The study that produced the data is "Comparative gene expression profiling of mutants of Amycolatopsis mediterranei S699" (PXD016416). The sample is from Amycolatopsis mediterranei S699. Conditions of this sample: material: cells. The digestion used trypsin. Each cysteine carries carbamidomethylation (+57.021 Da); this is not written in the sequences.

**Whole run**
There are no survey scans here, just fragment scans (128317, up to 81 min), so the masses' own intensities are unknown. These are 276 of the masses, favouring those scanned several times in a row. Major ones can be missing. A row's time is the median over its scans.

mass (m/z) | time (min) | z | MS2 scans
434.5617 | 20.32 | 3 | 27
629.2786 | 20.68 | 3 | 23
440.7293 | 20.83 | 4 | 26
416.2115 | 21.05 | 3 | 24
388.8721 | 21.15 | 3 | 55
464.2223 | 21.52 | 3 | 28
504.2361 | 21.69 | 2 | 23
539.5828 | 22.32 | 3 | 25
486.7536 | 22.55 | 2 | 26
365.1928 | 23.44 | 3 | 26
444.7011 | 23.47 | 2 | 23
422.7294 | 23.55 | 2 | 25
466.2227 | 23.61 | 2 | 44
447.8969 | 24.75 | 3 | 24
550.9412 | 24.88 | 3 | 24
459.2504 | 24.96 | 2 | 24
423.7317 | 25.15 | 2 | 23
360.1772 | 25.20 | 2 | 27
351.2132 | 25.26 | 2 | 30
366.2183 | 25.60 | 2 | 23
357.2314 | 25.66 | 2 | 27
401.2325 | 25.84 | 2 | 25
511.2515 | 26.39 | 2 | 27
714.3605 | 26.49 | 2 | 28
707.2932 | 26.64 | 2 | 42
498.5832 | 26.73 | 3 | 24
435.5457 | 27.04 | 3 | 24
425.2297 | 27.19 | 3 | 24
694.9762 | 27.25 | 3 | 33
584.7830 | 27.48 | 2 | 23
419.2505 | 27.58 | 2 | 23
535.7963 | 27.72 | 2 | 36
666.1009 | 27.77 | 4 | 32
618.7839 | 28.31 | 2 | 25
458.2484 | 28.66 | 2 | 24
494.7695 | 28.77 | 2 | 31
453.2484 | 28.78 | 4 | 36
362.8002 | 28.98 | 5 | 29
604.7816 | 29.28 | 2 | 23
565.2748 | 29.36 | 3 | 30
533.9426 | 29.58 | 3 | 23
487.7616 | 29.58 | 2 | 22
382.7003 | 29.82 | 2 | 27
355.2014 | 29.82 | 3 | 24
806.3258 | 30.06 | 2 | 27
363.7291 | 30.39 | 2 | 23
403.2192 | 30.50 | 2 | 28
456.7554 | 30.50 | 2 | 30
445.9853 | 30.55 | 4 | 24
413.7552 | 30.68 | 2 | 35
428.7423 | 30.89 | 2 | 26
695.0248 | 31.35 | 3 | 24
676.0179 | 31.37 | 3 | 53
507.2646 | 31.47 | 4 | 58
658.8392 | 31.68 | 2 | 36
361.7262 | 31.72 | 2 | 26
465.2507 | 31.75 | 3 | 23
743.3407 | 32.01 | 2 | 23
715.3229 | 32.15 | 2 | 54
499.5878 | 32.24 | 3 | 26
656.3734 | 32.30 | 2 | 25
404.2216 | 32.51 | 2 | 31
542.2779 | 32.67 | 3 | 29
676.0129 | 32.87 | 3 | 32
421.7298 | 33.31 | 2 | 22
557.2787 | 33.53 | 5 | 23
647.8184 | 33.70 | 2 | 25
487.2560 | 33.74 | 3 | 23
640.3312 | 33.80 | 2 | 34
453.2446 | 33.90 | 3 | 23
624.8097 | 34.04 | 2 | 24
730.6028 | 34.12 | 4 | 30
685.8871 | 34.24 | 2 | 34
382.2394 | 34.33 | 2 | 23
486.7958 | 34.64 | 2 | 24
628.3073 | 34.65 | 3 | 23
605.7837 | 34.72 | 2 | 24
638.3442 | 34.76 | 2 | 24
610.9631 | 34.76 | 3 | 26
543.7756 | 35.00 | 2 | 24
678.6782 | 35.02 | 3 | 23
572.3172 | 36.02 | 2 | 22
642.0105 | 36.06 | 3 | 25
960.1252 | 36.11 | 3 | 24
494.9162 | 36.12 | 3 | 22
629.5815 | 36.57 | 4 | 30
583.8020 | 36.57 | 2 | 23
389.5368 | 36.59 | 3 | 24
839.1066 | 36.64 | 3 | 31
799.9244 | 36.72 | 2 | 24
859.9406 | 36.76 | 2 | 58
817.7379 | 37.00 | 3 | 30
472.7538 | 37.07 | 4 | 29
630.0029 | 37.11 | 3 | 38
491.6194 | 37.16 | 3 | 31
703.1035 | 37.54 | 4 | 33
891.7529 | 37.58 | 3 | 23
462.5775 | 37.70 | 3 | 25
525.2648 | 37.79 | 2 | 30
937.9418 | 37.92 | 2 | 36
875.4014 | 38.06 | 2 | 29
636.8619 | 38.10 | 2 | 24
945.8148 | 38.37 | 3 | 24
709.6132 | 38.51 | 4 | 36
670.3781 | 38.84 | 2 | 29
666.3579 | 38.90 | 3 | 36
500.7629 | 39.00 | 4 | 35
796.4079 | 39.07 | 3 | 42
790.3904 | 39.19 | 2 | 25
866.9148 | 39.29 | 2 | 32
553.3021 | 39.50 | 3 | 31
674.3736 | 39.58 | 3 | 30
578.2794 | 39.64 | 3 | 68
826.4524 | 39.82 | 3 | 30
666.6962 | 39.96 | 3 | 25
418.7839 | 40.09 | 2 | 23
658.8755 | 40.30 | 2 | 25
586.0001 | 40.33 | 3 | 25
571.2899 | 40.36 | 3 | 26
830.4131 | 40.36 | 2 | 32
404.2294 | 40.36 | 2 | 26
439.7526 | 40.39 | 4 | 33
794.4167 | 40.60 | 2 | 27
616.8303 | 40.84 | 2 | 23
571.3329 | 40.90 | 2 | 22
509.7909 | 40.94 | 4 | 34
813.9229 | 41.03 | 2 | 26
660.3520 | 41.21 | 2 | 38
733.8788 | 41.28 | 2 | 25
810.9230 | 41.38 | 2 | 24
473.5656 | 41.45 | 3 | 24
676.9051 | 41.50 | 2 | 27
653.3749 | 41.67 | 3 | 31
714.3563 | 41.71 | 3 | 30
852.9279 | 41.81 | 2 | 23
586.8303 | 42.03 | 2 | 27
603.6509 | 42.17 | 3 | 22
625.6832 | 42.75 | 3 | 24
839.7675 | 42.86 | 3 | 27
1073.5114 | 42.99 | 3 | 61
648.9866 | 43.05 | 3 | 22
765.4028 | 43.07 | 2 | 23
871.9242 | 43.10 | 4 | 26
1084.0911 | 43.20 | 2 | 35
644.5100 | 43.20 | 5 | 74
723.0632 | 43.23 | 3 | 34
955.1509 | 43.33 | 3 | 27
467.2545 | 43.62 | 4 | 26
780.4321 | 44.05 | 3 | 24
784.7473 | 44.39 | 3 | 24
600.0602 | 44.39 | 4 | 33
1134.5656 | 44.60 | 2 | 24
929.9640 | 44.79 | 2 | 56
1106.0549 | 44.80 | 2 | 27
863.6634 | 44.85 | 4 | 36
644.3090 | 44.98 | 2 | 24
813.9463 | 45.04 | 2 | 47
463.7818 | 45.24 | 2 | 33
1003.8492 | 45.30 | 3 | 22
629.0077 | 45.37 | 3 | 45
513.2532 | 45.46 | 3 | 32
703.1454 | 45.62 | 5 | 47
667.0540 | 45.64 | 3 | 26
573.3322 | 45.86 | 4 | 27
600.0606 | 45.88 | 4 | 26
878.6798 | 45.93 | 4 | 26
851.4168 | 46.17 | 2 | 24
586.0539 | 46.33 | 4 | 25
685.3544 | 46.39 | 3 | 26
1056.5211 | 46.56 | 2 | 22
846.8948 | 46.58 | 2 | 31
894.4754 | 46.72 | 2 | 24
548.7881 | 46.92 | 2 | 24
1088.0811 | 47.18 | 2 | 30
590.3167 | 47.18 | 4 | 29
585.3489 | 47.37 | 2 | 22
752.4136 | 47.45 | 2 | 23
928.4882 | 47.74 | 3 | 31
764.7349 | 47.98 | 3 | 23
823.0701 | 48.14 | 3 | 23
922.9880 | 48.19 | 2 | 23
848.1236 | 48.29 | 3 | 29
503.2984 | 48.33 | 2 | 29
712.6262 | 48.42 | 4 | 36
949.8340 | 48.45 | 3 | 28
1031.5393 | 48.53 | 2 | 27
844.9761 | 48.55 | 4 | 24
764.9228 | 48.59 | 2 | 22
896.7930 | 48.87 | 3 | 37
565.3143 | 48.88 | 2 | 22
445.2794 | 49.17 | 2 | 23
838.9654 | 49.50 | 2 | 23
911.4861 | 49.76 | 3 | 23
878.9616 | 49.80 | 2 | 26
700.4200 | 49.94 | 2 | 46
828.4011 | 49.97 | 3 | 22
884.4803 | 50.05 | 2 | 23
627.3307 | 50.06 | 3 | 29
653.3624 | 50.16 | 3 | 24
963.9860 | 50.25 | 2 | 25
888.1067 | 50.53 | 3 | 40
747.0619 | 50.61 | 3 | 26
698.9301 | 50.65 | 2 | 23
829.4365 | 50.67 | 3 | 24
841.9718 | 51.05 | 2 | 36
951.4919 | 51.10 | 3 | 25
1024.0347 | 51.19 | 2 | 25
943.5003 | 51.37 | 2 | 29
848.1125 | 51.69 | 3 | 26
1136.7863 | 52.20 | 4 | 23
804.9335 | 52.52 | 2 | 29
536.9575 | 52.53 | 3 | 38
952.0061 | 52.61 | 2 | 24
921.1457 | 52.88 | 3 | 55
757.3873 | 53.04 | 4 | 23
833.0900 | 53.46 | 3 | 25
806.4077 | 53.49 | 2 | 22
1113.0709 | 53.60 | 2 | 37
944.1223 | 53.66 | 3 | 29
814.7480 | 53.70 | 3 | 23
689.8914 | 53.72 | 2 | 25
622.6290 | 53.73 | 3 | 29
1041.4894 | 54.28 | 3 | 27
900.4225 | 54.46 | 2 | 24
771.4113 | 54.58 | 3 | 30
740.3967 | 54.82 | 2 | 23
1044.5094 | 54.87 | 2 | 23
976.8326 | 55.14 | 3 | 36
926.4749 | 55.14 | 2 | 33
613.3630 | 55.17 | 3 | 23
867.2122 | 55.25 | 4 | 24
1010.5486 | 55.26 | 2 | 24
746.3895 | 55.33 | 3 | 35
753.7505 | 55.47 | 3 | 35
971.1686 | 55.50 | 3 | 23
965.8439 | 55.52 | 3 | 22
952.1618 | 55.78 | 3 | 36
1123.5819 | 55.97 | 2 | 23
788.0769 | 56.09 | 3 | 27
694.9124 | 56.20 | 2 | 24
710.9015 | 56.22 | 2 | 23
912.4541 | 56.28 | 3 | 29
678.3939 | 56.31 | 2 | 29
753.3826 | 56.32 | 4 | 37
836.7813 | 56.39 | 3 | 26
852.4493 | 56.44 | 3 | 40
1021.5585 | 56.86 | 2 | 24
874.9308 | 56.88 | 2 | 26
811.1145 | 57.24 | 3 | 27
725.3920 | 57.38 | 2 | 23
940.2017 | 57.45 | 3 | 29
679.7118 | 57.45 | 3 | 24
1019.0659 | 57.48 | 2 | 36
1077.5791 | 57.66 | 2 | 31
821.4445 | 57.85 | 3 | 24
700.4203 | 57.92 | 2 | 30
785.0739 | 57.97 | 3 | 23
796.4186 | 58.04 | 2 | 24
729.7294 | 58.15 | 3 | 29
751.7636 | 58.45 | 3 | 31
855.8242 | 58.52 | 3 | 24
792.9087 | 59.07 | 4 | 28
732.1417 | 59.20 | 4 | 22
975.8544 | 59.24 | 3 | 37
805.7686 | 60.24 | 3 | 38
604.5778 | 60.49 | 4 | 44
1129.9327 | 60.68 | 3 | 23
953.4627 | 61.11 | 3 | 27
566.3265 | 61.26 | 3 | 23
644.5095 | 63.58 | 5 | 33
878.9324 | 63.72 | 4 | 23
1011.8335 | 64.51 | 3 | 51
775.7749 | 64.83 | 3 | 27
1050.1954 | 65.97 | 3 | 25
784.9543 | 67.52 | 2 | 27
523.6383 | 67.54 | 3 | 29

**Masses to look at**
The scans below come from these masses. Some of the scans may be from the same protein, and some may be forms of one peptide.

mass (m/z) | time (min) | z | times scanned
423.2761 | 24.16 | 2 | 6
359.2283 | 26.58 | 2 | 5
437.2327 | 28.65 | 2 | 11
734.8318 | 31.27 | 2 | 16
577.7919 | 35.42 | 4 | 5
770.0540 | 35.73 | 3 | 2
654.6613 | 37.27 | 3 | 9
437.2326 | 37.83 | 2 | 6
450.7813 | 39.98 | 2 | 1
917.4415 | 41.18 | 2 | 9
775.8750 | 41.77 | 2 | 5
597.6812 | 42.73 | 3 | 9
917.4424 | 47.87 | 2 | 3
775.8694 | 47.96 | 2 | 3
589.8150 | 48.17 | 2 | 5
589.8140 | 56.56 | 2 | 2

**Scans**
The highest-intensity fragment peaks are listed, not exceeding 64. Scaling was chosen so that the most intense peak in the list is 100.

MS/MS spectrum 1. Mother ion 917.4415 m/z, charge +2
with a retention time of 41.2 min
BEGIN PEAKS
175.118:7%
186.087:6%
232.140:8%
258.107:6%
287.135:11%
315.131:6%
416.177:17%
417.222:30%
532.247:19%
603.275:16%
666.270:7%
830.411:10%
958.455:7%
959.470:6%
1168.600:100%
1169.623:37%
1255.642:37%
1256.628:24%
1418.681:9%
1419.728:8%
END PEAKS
Proposed sequence: TGQEYSPLQNLADGQGR
Match probability: 0.99
From: Alpha-ketoglutarate decarboxylase (kgd, A0A9R0P5B5)
Marked peaks: y1 175.12; internal-GQ 186.09; y2 232.14; internal-QE 258.11; b3 287.14; internal-GQE 315.13; b4 416.18; y4 417.22; y5 532.25; y6 603.28; b6 666.27; y8 830.41; y9 958.46; y11 1168.60; y12 1255.64; y13 1418.68

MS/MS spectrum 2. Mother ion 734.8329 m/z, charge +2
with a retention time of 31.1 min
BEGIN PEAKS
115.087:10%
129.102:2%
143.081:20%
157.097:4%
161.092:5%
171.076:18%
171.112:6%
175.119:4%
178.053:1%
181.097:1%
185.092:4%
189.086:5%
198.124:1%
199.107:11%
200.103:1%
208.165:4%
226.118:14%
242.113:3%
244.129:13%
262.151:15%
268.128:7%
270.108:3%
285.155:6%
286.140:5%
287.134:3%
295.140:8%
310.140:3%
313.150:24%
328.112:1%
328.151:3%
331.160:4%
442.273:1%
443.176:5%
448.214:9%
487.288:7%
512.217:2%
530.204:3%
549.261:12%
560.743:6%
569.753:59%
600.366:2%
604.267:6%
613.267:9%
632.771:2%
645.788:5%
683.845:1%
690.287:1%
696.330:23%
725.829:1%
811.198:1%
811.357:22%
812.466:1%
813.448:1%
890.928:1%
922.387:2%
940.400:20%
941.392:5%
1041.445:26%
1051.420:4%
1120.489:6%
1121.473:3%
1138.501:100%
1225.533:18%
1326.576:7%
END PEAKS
Proposed sequence: AATSPTEDFTGESR
Match probability: 0.99
From: Alpha-ketoglutarate decarboxylase (kgd, A0A9R0P5B5)
Marked peaks: a2 115.09; b2 143.08; internal-SP-CO 157.10; internal-TS-CO 161.09; internal-TS-H2O 171.08; internal-PT-CO 171.11; y1 175.12; internal-PT-H2O 181.10; internal-SP 185.09; internal-TS 189.09; internal-PT 199.11; b3-H2O 226.12; b3 244.13; y2 262.15; internal-TSP-H2O 268.13; internal-TSP 286.14; internal-PTE-H2O 310.14; b4-H2O 313.15; internal-PTE 328.15; b4 331.16; internal-PTED 443.18; y4 448.21; y9-H2O^2+ 512.22; y5 549.26; y10-H2O^2+ 560.74; y10^2+ 569.75; y11-H2O^2+ 604.27; y11^2+ 613.27; y6 696.33; parent-H2O^2+ 725.83; y7 811.36; y8-H2O 922.39; y8 940.40; y9 1041.45; y10-H2O 1120.49; y10-NH3 1121.47; y10 1138.50; y11 1225.53; y12 1326.58

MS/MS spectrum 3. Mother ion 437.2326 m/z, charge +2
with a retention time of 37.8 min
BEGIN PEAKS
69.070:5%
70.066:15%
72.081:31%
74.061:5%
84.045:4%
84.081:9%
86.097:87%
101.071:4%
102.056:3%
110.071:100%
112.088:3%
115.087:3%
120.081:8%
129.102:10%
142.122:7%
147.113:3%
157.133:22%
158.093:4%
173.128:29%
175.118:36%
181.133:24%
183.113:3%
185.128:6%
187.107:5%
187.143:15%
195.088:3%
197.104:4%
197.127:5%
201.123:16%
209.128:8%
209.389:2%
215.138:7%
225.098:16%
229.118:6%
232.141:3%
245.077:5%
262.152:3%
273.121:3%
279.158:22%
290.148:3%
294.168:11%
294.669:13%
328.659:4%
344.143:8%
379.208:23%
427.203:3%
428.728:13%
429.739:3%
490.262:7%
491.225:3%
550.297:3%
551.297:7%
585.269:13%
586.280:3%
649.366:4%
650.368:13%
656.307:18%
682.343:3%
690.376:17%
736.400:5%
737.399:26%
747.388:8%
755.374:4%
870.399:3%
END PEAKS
Proposed sequence: HSVFIDR
Match probability: 0.99
From: Alpha-ketoglutarate decarboxylase (kgd, A0A9R0P5B5)
Marked peaks: imm V 72.08; imm L/I 86.10; imm H 110.07; imm R-NH3 112.09; imm F 120.08; y1-NH3 158.09; y1 175.12; internal-SV 187.11; a2 197.10; internal-ID-CO 201.12; b2 225.10; internal-ID 229.12; y2-NH3 273.12; y2 290.15; y4 550.30; y5 649.37; y6 736.40
Probably mixed in: ITVEDVAGTHDR (3+, m/z 438.22): b2 215.14; y3 427.20; y5 585.27; y6 656.31; y7 755.37; y8 870.40

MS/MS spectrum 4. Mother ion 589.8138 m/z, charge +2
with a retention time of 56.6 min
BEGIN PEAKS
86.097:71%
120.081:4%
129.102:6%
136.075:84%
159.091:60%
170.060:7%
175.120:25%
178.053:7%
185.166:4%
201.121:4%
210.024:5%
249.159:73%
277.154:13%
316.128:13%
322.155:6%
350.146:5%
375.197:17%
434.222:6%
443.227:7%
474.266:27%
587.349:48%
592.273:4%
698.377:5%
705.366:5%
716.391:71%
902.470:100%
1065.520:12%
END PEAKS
Proposed sequence: LYWELVAER
Match probability: 0.99
From: Alpha-ketoglutarate decarboxylase (kgd, A0A9R0P5B5)
Marked peaks: imm L/I 86.10; imm Y 136.08; imm W 159.09; y1 175.12; a2 249.16; b2 277.15; internal-WE 316.13; internal-YW-CO 322.16; internal-YW 350.15; y3 375.20; y7-NH3^2+ 443.23; y4 474.27; y5 587.35; b4 592.27; y6-H2O 698.38; b5 705.37; y6 716.39; y7 902.47

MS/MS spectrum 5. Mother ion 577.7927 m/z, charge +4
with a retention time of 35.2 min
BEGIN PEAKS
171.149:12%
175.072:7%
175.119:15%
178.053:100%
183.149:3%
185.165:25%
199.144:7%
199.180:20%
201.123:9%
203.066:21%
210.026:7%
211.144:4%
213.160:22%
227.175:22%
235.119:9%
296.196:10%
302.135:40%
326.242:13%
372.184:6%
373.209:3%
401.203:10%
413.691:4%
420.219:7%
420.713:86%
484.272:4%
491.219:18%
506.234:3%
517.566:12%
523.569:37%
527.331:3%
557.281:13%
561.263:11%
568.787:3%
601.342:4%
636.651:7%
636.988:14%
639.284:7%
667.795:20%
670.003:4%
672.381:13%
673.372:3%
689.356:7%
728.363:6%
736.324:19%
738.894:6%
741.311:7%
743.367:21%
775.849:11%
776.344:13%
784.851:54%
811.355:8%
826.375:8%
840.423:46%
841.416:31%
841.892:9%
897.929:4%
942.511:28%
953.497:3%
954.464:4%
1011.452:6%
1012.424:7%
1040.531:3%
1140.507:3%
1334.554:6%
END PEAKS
Proposed sequence: SDVVLLLPHGHEGQGPDHTSGR
Match probability: 0.99
From: Alpha-ketoglutarate decarboxylase (kgd, A0A9R0P5B5)
Marked peaks: a2 175.07; y1 175.12; b2 203.07; b3 302.14; internal-VLL 326.24; a4 373.21; b4 401.20; y8^2+ 413.69; y4 420.22; y14^3+ 491.22; y10^2+ 506.23; y15^3+ 523.57; y5 557.28; y16^3+ 561.26; y18^3+ 636.65; y18^3+ M+1 636.99; y12^2+ 639.28; y13^2+ 667.80; y14^2+ 736.32; y15-H2O^2+ 775.85; y15-NH3^2+ 776.34; y15^2+ 784.85; y8 826.38; y17^2+ 897.93; y10 1011.45; y11 1140.51

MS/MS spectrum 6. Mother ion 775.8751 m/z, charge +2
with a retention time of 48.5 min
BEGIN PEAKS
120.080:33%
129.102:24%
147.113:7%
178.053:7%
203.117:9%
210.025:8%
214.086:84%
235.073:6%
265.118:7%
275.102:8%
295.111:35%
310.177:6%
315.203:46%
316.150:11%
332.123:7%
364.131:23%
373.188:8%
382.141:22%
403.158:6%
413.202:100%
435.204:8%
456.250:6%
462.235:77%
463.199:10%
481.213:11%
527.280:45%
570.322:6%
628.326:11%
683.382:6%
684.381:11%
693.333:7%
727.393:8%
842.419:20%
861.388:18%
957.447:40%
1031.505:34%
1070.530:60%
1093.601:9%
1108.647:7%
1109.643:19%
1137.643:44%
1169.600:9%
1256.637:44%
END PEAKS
Proposed sequence: FM(ox)SVIDDVTPDPAK
Match probability: 0.99
From: Alpha-ketoglutarate decarboxylase (kgd, A0A9R0P5B5)
Marked peaks: imm F 120.08; y1-H2O 129.10; y1 147.11; internal-M(ox)S 235.07; b2 295.11; y3 315.20; internal-DVT 316.15; b3-H2O 364.13; b3 382.14; y4-NH3 413.20; b4-H2O 463.20; b4 481.21; y5 527.28; y6 628.33; y13-H2O^2+ 693.33; y7 727.39; y8 842.42; y9 957.45; y10 1070.53; y11 1169.60; y12 1256.64

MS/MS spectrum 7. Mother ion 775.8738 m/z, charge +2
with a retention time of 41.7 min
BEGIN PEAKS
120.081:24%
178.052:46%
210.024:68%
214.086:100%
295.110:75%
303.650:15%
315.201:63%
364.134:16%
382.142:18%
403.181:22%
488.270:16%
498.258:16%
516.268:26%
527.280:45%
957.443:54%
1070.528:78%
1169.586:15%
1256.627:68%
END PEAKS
Same precursor as scan 6, but 7 min earlier. The peaks in common include scan 6's b2, b3, y3, y5, y9, y10, y11 and y12.
Proposed sequence: FM(ox)SVIDDVTPDPAK
Match probability: 0.90
From: Alpha-ketoglutarate decarboxylase (kgd, A0A9R0P5B5)
Marked peaks: imm F 120.08; b2 295.11; y3 315.20; b3-H2O 364.13; b3 382.14; y5 527.28; y9 957.44; y10 1070.53; y11 1169.59; y12 1256.63

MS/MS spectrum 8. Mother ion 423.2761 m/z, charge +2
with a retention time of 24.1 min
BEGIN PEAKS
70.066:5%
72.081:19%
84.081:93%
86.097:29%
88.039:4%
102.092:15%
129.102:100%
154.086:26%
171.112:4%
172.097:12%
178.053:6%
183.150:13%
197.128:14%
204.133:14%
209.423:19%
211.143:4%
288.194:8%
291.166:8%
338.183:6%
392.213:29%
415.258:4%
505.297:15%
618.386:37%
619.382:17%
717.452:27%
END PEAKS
Proposed sequence: KVLLTSGK
Match probability: 0.99
From: Alpha-ketoglutarate decarboxylase (kgd, A0A9R0P5B5)
Marked peaks: imm V 72.08; imm K-NH3 84.08; imm L/I 86.10; y1-H2O 129.10; y2 204.13; b2-NH3 211.14; y3 291.17; y4 392.21; y5 505.30; y6 618.39; y7 717.45

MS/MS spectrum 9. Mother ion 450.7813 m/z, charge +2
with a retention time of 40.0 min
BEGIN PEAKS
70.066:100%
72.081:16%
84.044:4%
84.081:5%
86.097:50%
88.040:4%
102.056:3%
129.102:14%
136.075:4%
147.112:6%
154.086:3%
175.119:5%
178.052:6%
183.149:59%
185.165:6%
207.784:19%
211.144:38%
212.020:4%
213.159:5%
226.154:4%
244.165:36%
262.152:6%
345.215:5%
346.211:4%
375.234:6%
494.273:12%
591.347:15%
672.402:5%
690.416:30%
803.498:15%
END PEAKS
Proposed sequence: PLVVFTPK
Match probability: 0.99
From: Alpha-ketoglutarate decarboxylase (kgd, A0A9R0P5B5)
Marked peaks: imm P 70.07; imm V 72.08; imm K-NH3 84.08; imm L/I 86.10; y1-H2O 129.10; y1 147.11; a2 183.15; internal-LV-CO 185.17; b2 211.14; internal-LV 213.16; y2-H2O 226.15; y2 244.17; y3 345.22; internal-VVF 346.21; y5 591.35; y6-H2O 672.40; y6 690.42; y7 803.50

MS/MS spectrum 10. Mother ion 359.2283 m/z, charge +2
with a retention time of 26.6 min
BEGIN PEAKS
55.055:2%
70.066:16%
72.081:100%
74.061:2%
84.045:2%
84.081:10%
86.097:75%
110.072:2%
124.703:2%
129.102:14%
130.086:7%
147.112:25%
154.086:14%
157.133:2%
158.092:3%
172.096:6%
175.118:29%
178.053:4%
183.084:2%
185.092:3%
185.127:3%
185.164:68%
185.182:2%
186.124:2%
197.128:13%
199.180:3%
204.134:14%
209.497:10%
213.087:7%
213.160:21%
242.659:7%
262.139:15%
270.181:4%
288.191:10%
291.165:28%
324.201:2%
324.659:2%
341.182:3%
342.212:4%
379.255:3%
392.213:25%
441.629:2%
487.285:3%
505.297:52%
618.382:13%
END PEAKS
Compared with scan 8, the neutral mass is about 128.10 Da lighter. Recurring here: scan 8's y2, y3, y4, y5 and y6.
Proposed sequence: VLLTSGK
Match probability: 0.98
From: Alpha-ketoglutarate decarboxylase (kgd, A0A9R0P5B5)
Marked peaks: imm V 72.08; imm T 74.06; imm K-NH3 84.08; imm L/I 86.10; y1-H2O 129.10; y1-NH3 130.09; y1 147.11; a2 185.16; y2-H2O 186.12; y2 204.13; b2 213.16; y3 291.17; y4 392.21; y5-H2O 487.29; y5 505.30; y6 618.38

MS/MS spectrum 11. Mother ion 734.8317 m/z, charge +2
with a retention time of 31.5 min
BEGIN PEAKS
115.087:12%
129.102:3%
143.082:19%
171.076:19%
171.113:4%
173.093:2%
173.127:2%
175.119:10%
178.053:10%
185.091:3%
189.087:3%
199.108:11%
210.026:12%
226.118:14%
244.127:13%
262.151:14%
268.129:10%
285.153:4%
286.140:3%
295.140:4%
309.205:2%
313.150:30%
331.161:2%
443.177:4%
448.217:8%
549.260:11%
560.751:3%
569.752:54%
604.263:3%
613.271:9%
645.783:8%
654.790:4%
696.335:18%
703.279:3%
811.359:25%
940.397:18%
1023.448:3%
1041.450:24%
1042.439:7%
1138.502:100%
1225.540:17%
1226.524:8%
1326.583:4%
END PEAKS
The same precursor as scan 2 and at about the same time. Recurring here: scan 2's y7, y8, y9, y10, y10^2+, y11, y11^2+ and y12.
Proposed sequence: AATSPTEDFTGESR
Match probability: 0.99
From: Alpha-ketoglutarate decarboxylase (kgd, A0A9R0P5B5)
Marked peaks: a2 115.09; b2 143.08; internal-TS-H2O 171.08; internal-PT-CO 171.11; internal-AT 173.09; y1 175.12; internal-SP 185.09; internal-TS 189.09; internal-PT 199.11; b3-H2O 226.12; b3 244.13; y2 262.15; internal-TSP-H2O 268.13; internal-TSP 286.14; b4-H2O 313.15; b4 331.16; internal-PTED 443.18; y4 448.22; y5 549.26; y10-H2O^2+ 560.75; y10^2+ 569.75; y11-H2O^2+ 604.26; y11^2+ 613.27; y12-H2O^2+ 654.79; y6 696.34; y7 811.36; y8 940.40; y9-H2O 1023.45; y9 1041.45; y10 1138.50; y11 1225.54; y12 1326.58

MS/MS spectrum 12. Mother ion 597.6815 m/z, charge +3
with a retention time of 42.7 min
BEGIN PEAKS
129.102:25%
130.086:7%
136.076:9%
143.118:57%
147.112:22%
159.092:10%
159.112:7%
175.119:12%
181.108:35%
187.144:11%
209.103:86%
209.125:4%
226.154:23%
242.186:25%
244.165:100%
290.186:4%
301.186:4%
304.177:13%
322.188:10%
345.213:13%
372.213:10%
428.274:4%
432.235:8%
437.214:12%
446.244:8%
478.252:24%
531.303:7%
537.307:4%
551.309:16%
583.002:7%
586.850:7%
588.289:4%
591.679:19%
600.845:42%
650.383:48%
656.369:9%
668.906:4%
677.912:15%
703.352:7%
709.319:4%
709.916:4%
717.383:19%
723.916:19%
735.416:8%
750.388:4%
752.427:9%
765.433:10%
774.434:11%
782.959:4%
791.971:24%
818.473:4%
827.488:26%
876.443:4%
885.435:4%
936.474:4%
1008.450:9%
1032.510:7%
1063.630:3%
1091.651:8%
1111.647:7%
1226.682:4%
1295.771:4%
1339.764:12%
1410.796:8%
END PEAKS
Against scan 9, the neutral mass is about 890.47 Da heavier. The peaks in common include scan 9's y1, y2 and y3.
Proposed sequence: HALDGIQRPLVVFTPK
Match probability: 0.99
From: Alpha-ketoglutarate decarboxylase (kgd, A0A9R0P5B5)
Marked peaks: y1-H2O 129.10; y1-NH3 130.09; y1 147.11; a2 181.11; b2 209.10; y2-H2O 226.15; y2 244.17; b3-H2O 304.18; b3 322.19; y3 345.21; b4 437.21; b8^2+ 446.24; b10^2+ 551.31; parent-H2O^3+ 591.68; b11^2+ 600.85; b12^2+ 650.38; y12-H2O^2+ 668.91; y12^2+ 677.91; b13^2+ 723.92; b14-H2O^2+ 765.43; b14^2+ 774.43; y14-H2O^2+ 782.96; y14^2+ 791.97; y15-H2O^2+ 818.47; y15^2+ 827.49

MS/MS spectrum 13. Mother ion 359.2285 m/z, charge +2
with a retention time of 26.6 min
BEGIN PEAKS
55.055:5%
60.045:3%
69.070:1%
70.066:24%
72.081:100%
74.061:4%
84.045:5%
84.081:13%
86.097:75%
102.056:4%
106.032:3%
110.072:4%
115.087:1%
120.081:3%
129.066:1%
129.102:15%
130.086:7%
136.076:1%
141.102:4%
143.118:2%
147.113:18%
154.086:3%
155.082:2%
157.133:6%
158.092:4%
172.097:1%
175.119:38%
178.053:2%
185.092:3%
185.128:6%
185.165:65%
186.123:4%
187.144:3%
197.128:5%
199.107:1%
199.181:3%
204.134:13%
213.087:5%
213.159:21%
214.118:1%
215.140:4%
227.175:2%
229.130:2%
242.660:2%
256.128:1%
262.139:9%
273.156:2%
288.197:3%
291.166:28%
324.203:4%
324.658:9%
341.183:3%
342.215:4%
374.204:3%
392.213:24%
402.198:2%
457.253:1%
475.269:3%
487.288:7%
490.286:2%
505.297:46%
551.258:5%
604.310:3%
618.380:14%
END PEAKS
Same precursor as scan 10 and at about the same time. Recurring here: scan 10's b2, y1, y2, y3, y4, y5 and y6.
Proposed sequence: VLLTSGK
Match probability: 0.98
From: Alpha-ketoglutarate decarboxylase (kgd, A0A9R0P5B5)
Marked peaks: imm S 60.05; imm V 72.08; imm T 74.06; imm K-NH3 84.08; imm L/I 86.10; y1-H2O 129.10; y1-NH3 130.09; y1 147.11; a2 185.17; y2-H2O 186.12; internal-LT-CO 187.14; internal-LT-H2O 197.13; internal-LL-CO 199.18; y2 204.13; b2 213.16; internal-LT 215.14; internal-LL 227.18; y3-H2O 273.16; y3 291.17; y4-H2O 374.20; y4 392.21; y5-H2O 487.29; y5 505.30; y6 618.38

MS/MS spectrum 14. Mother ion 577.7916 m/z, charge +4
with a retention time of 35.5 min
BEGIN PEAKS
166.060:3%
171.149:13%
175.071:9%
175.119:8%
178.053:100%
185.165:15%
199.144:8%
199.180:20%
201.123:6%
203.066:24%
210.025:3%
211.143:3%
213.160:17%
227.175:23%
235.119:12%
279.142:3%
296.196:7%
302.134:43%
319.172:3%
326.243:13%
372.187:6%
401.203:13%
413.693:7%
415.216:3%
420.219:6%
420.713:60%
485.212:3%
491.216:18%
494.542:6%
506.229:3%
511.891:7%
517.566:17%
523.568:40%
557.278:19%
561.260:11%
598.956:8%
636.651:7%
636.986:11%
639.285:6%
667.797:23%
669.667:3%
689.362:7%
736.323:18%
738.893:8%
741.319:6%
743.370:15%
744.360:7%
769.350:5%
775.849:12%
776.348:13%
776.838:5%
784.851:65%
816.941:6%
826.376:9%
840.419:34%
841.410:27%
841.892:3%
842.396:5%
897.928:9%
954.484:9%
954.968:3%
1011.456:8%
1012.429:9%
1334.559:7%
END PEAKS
The same precursor as scan 5 and at about the same time. The peaks in common include that scan's y13^2+, y14^2+, y14^3+, y15^2+, y15^3+, y16^3+, y17^2+ and y18^3+.
Proposed sequence: SDVVLLLPHGHEGQGPDHTSGR
Match probability: 0.99
From: Alpha-ketoglutarate decarboxylase (kgd, A0A9R0P5B5)
Marked peaks: internal-VV-CO 171.15; a2 175.07; y1 175.12; internal-VL-CO 185.17; internal-VV 199.14; internal-LL-CO 199.18; b2 203.07; internal-LP 211.14; internal-VL 213.16; internal-LL 227.18; internal-PH 235.12; y5^2+ 279.14; b3 302.13; y3 319.17; internal-VLL 326.24; b4 401.20; y8^2+ 413.69; y4 420.22; y14^3+ 491.22; y10^2+ 506.23; y15^3+ 523.57; y5 557.28; y16^3+ 561.26; y17^3+ 598.96; y18^3+ 636.65; y18^3+ M+1 636.99; y12^2+ 639.29; y13^2+ 667.80; y19^3+ 669.67; y14^2+ 736.32; y7 769.35; y15-H2O^2+ 775.85; y15-NH3^2+ 776.35; y15^2+ 784.85; y8 826.38; y17^2+ 897.93; y18^2+ 954.48; y10 1011.46; y13 1334.56

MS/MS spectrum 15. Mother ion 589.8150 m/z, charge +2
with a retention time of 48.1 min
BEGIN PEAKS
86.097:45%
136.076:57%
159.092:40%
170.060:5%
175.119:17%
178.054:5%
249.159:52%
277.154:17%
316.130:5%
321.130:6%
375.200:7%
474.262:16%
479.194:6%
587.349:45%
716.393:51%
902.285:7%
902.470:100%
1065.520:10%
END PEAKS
The same precursor as scan 4, but 8 min earlier. Shared peaks include that scan's b2, y1, y3, y4, y5, y6 and y7.
Proposed sequence: LYWELVAER
Match probability: 0.99
From: Alpha-ketoglutarate decarboxylase (kgd, A0A9R0P5B5)
Marked peaks: imm L/I 86.10; imm Y 136.08; imm W 159.09; y1 175.12; a2 249.16; b2 277.15; internal-WE 316.13; y3 375.20; y4 474.26; internal-YWE 479.19; y5 587.35; y6 716.39; y7 902.47; y8 1065.52

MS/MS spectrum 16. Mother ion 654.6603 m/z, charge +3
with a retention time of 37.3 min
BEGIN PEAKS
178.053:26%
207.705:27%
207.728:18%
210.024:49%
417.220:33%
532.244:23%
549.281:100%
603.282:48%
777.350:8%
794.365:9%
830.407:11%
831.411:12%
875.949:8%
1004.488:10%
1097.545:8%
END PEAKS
Relative to scan 1, this peptide measures about 128.09 Da heavier. Recurring here: scan 1's y4, y5, y6 and y8. Shifted by that mass: scan 1's b6 to 794.37 (b7 here).
Proposed sequence: KTGQEYSPLQNLADGQGR
Match probability: 0.90
From: Alpha-ketoglutarate decarboxylase (kgd, A0A9R0P5B5)
Marked peaks: y4 417.22; y5 532.24; y6 603.28; b7 794.37; y8 830.41; y8 M+1 831.41

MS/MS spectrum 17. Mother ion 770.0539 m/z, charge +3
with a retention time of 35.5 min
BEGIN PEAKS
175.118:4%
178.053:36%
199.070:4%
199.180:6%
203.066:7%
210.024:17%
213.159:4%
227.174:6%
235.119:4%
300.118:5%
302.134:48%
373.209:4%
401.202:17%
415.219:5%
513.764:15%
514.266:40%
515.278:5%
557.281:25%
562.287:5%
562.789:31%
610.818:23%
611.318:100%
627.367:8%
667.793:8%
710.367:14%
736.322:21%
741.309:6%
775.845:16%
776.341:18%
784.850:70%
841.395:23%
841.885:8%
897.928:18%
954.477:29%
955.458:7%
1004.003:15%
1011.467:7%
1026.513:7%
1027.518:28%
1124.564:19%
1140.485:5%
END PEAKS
Same neutral mass as scan 5, in a different charge state and at about the same time. Recurring here: that scan's y1, y5, y10, y11, y13^2+, y14^2+, y15^2+ and y17^2+.
Proposed sequence: SDVVLLLPHGHEGQGPDHTSGR
Match probability: 0.99
From: Alpha-ketoglutarate decarboxylase (kgd, A0A9R0P5B5)
Marked peaks: y1 175.12; internal-LL-CO 199.18; b2 203.07; internal-VL 213.16; internal-LL 227.17; internal-PH 235.12; b3 302.13; a4 373.21; b4 401.20; y5 557.28; b6 627.37; y13^2+ 667.79; y14^2+ 736.32; y15-H2O^2+ 775.85; y15-NH3^2+ 776.34; y15^2+ 784.85; y16^2+ 841.40; y17^2+ 897.93; y18^2+ 954.48; y19^2+ 1004.00; y10 1011.47; y11 1140.49

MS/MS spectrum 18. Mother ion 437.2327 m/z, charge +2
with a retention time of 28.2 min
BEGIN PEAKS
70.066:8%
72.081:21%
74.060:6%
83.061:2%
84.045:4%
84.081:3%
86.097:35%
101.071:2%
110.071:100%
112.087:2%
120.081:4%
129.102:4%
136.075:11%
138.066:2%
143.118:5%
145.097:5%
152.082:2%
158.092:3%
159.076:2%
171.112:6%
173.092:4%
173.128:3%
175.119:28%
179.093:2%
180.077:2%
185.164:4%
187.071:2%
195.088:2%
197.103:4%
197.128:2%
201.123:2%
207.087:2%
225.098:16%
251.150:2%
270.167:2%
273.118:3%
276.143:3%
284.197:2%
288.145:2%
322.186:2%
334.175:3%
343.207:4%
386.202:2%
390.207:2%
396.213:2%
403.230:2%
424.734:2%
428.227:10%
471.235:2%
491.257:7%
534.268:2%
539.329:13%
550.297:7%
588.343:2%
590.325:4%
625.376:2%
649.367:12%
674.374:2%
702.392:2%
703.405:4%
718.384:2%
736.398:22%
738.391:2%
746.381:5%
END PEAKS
Same precursor as scan 3, but 10 min earlier. Shared peaks include that scan's b2, y1, y4, y5 and y6.
Proposed sequence: HSVFIDR
Match probability: 0.99
From: Alpha-ketoglutarate decarboxylase (kgd, A0A9R0P5B5)
Marked peaks: imm V 72.08; imm L/I 86.10; imm H 110.07; imm R-NH3 112.09; imm F 120.08; y1-NH3 158.09; y1 175.12; a2 197.10; b2-H2O 207.09; b2 225.10; y2-NH3 273.12; internal-SVF 334.18; y3-NH3 386.20; y3 403.23; parent-H2O^2+ 428.23; b4 471.24; y4 550.30; y5 649.37; y6-H2O 718.38; y6 736.40

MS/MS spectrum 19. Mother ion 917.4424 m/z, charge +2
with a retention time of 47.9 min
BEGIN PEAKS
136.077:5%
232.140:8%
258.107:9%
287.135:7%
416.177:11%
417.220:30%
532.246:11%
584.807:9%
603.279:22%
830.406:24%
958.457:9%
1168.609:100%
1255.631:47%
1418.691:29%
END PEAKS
The same precursor as scan 1, but 7 min later. The peaks in common include scan 1's y4, y5, y6, y8, y9, y11, y12 and y13.
Proposed sequence: TGQEYSPLQNLADGQGR
Match probability: 0.99
From: Alpha-ketoglutarate decarboxylase (kgd, A0A9R0P5B5)
Marked peaks: imm Y 136.08; y2 232.14; internal-QE 258.11; b3 287.14; b4 416.18; y4 417.22; y5 532.25; y11^2+ 584.81; y6 603.28; y8 830.41; y9 958.46; y11 1168.61; y12 1255.63; y13 1418.69

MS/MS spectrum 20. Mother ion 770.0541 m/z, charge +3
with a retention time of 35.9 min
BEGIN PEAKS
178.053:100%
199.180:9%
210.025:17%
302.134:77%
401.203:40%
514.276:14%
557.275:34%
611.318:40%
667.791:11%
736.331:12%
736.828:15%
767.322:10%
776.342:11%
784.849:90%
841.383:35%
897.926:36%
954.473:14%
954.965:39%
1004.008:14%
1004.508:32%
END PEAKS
Same precursor as scan 17 and at about the same time. The peaks in common include that scan's y5, y13^2+, y14^2+, y15^2+, y16^2+, y17^2+, y18^2+ and y19^2+.
Proposed sequence: SDVVLLLPHGHEGQGPDHTSGR
Match probability: 0.90
From: Alpha-ketoglutarate decarboxylase (kgd, A0A9R0P5B5)
Marked peaks: b3 302.13; b4 401.20; y5 557.28; y13^2+ 667.79; y14^2+ 736.33; y14^2+ M+1 736.83; y15-NH3^2+ 776.34; y15^2+ 784.85; y16^2+ 841.38; y17^2+ 897.93; y18^2+ 954.47; y19^2+ 1004.01; y19^2+ M+1 1004.51

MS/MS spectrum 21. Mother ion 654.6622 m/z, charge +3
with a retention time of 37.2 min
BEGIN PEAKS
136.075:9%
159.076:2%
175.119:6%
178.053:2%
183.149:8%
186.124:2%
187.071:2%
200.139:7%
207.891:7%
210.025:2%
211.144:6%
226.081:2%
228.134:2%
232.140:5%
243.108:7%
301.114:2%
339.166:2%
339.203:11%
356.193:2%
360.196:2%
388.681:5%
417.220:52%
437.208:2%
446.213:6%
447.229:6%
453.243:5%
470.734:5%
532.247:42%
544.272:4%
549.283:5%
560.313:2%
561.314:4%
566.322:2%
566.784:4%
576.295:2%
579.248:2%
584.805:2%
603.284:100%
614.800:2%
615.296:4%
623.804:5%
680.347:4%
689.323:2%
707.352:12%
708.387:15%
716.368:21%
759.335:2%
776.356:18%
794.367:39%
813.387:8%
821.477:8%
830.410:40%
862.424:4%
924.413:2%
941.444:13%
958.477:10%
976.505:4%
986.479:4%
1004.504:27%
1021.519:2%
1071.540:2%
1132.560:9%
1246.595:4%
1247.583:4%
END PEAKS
The same precursor as scan 16 and at about the same time. Recurring here: scan 16's b7, y4, y5, y6 and y8.
Proposed sequence: KTGQEYSPLQNLADGQGR
Match probability: 0.99
From: Alpha-ketoglutarate decarboxylase (kgd, A0A9R0P5B5)
Marked peaks: imm Y 136.08; internal-TG 159.08; y1 175.12; internal-PL-CO 183.15; internal-AD 187.07; internal-NL-CO 200.14; internal-PL 211.14; internal-NL 228.13; y2 232.14; internal-QN 243.11; internal-DGQ 301.11; internal-PLQ 339.20; internal-LQN 356.19; y3 360.20; b7-H2O^2+ 388.68; y4 417.22; b8-H2O^2+ 437.21; b8^2+ 446.21; internal-PLQN 453.24; y9-H2O^2+ 470.73; y5 532.25; b5 544.27; b10^2+ 566.78; y11-NH3^2+ 576.30; y11^2+ 584.81; y6 603.28; b11-H2O^2+ 614.80; b11-NH3^2+ 615.30; b11^2+ 623.80; b12^2+ 680.35; b6-H2O 689.32; b13-NH3^2+ 707.35; y7 716.37; b7-H2O 776.36; b7 794.37; y8-NH3 813.39; y8 830.41; y9-NH3 941.44; y9 958.48; a9 976.51; b9 1004.50; b10 1132.56; b11 1246.60

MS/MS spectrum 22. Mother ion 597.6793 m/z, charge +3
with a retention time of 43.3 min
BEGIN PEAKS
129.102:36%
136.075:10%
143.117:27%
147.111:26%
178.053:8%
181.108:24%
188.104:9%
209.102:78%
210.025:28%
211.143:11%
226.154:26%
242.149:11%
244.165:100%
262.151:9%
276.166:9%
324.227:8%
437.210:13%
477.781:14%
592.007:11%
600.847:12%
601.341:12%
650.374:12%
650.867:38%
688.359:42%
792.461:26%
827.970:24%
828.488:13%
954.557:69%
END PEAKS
Same precursor as scan 12. Recurring here: scan 12's b2, b4, b11^2+, b12^2+, y1 and y2.
Proposed sequence: HALDGIQRPLVVFTPK
Match probability: 0.90
From: Alpha-ketoglutarate decarboxylase (kgd, A0A9R0P5B5)
Marked peaks: y1-H2O 129.10; y1 147.11; a2 181.11; b2 209.10; y2-H2O 226.15; y2 244.17; b4 437.21; parent-NH3^3+ 592.01; b11^2+ 600.85; b12^2+ 650.37

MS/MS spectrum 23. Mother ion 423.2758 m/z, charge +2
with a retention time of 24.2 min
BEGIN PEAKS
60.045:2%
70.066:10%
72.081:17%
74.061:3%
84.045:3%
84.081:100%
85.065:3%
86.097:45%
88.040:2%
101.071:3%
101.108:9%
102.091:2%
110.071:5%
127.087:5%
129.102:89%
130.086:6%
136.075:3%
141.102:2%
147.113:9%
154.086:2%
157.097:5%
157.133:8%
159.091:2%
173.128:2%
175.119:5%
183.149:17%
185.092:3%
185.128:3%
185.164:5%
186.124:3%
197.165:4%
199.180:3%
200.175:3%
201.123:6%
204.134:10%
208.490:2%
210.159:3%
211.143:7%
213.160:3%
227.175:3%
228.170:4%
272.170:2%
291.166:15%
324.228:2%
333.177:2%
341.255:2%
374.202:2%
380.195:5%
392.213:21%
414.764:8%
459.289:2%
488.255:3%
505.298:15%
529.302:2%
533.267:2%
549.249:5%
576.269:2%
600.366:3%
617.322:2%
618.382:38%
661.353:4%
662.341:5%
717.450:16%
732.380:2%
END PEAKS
The same precursor as scan 8 and at about the same time. Recurring here: scan 8's y2, y3, y4, y5, y6 and y7.
Proposed sequence: KVLLTSGK
Match probability: 0.99
From: Alpha-ketoglutarate decarboxylase (kgd, A0A9R0P5B5)
Marked peaks: imm S 60.05; imm V 72.08; imm T 74.06; imm K-NH3 84.08; imm L/I 86.10; a1 101.11; y1-H2O 129.10; y1-NH3 130.09; y1 147.11; internal-VL-CO 185.16; y2-H2O 186.12; internal-LL-CO 199.18; a2 200.18; y2 204.13; b2-H2O 210.16; b2-NH3 211.14; internal-VL 213.16; internal-LL 227.18; b2 228.17; y3 291.17; b3-NH3 324.23; b3 341.26; y4-H2O 374.20; y4 392.21; parent-NH3^2+ 414.76; y5 505.30; y6-H2O 600.37; y6 618.38; y7 717.45

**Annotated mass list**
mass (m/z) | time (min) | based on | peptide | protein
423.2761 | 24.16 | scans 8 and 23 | KVLLTSGK | kgd
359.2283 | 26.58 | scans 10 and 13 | VLLTSGK | kgd
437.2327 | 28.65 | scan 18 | HSVFIDR | kgd
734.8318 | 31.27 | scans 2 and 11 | AATSPTEDFTGESR | kgd
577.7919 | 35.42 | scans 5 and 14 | SDVVLLLPHGHEGQGPDHTSGR | kgd
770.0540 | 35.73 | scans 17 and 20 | SDVVLLLPHGHEGQGPDHTSGR | kgd
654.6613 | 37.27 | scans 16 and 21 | KTGQEYSPLQNLADGQGR | kgd
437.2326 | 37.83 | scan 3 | HSVFIDR | kgd
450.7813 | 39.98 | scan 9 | PLVVFTPK | kgd
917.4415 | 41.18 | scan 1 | TGQEYSPLQNLADGQGR | kgd
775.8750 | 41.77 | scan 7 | FM(ox)SVIDDVTPDPAK | kgd
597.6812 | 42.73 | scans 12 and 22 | HALDGIQRPLVVFTPK | kgd
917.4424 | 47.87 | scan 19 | TGQEYSPLQNLADGQGR | kgd
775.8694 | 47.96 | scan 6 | FM(ox)SVIDDVTPDPAK | kgd
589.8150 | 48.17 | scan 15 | LYWELVAER | kgd
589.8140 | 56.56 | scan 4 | LYWELVAER | kgd

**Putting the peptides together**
- Scans 1, 2, 3, 4, 5, 6, 7, 8, 9, 10, 11, 12, 13, 14, 15, 16, 17, 18, 19, 20, 21, 22 and 23: 11 peptides of Alpha-ketoglutarate decarboxylase (kgd, A0A9R0P5B5). These scans cover residues 930-954, 1015-1036, 1067-1082, 1089-1116 and 1119-1135 of its 1235 residues.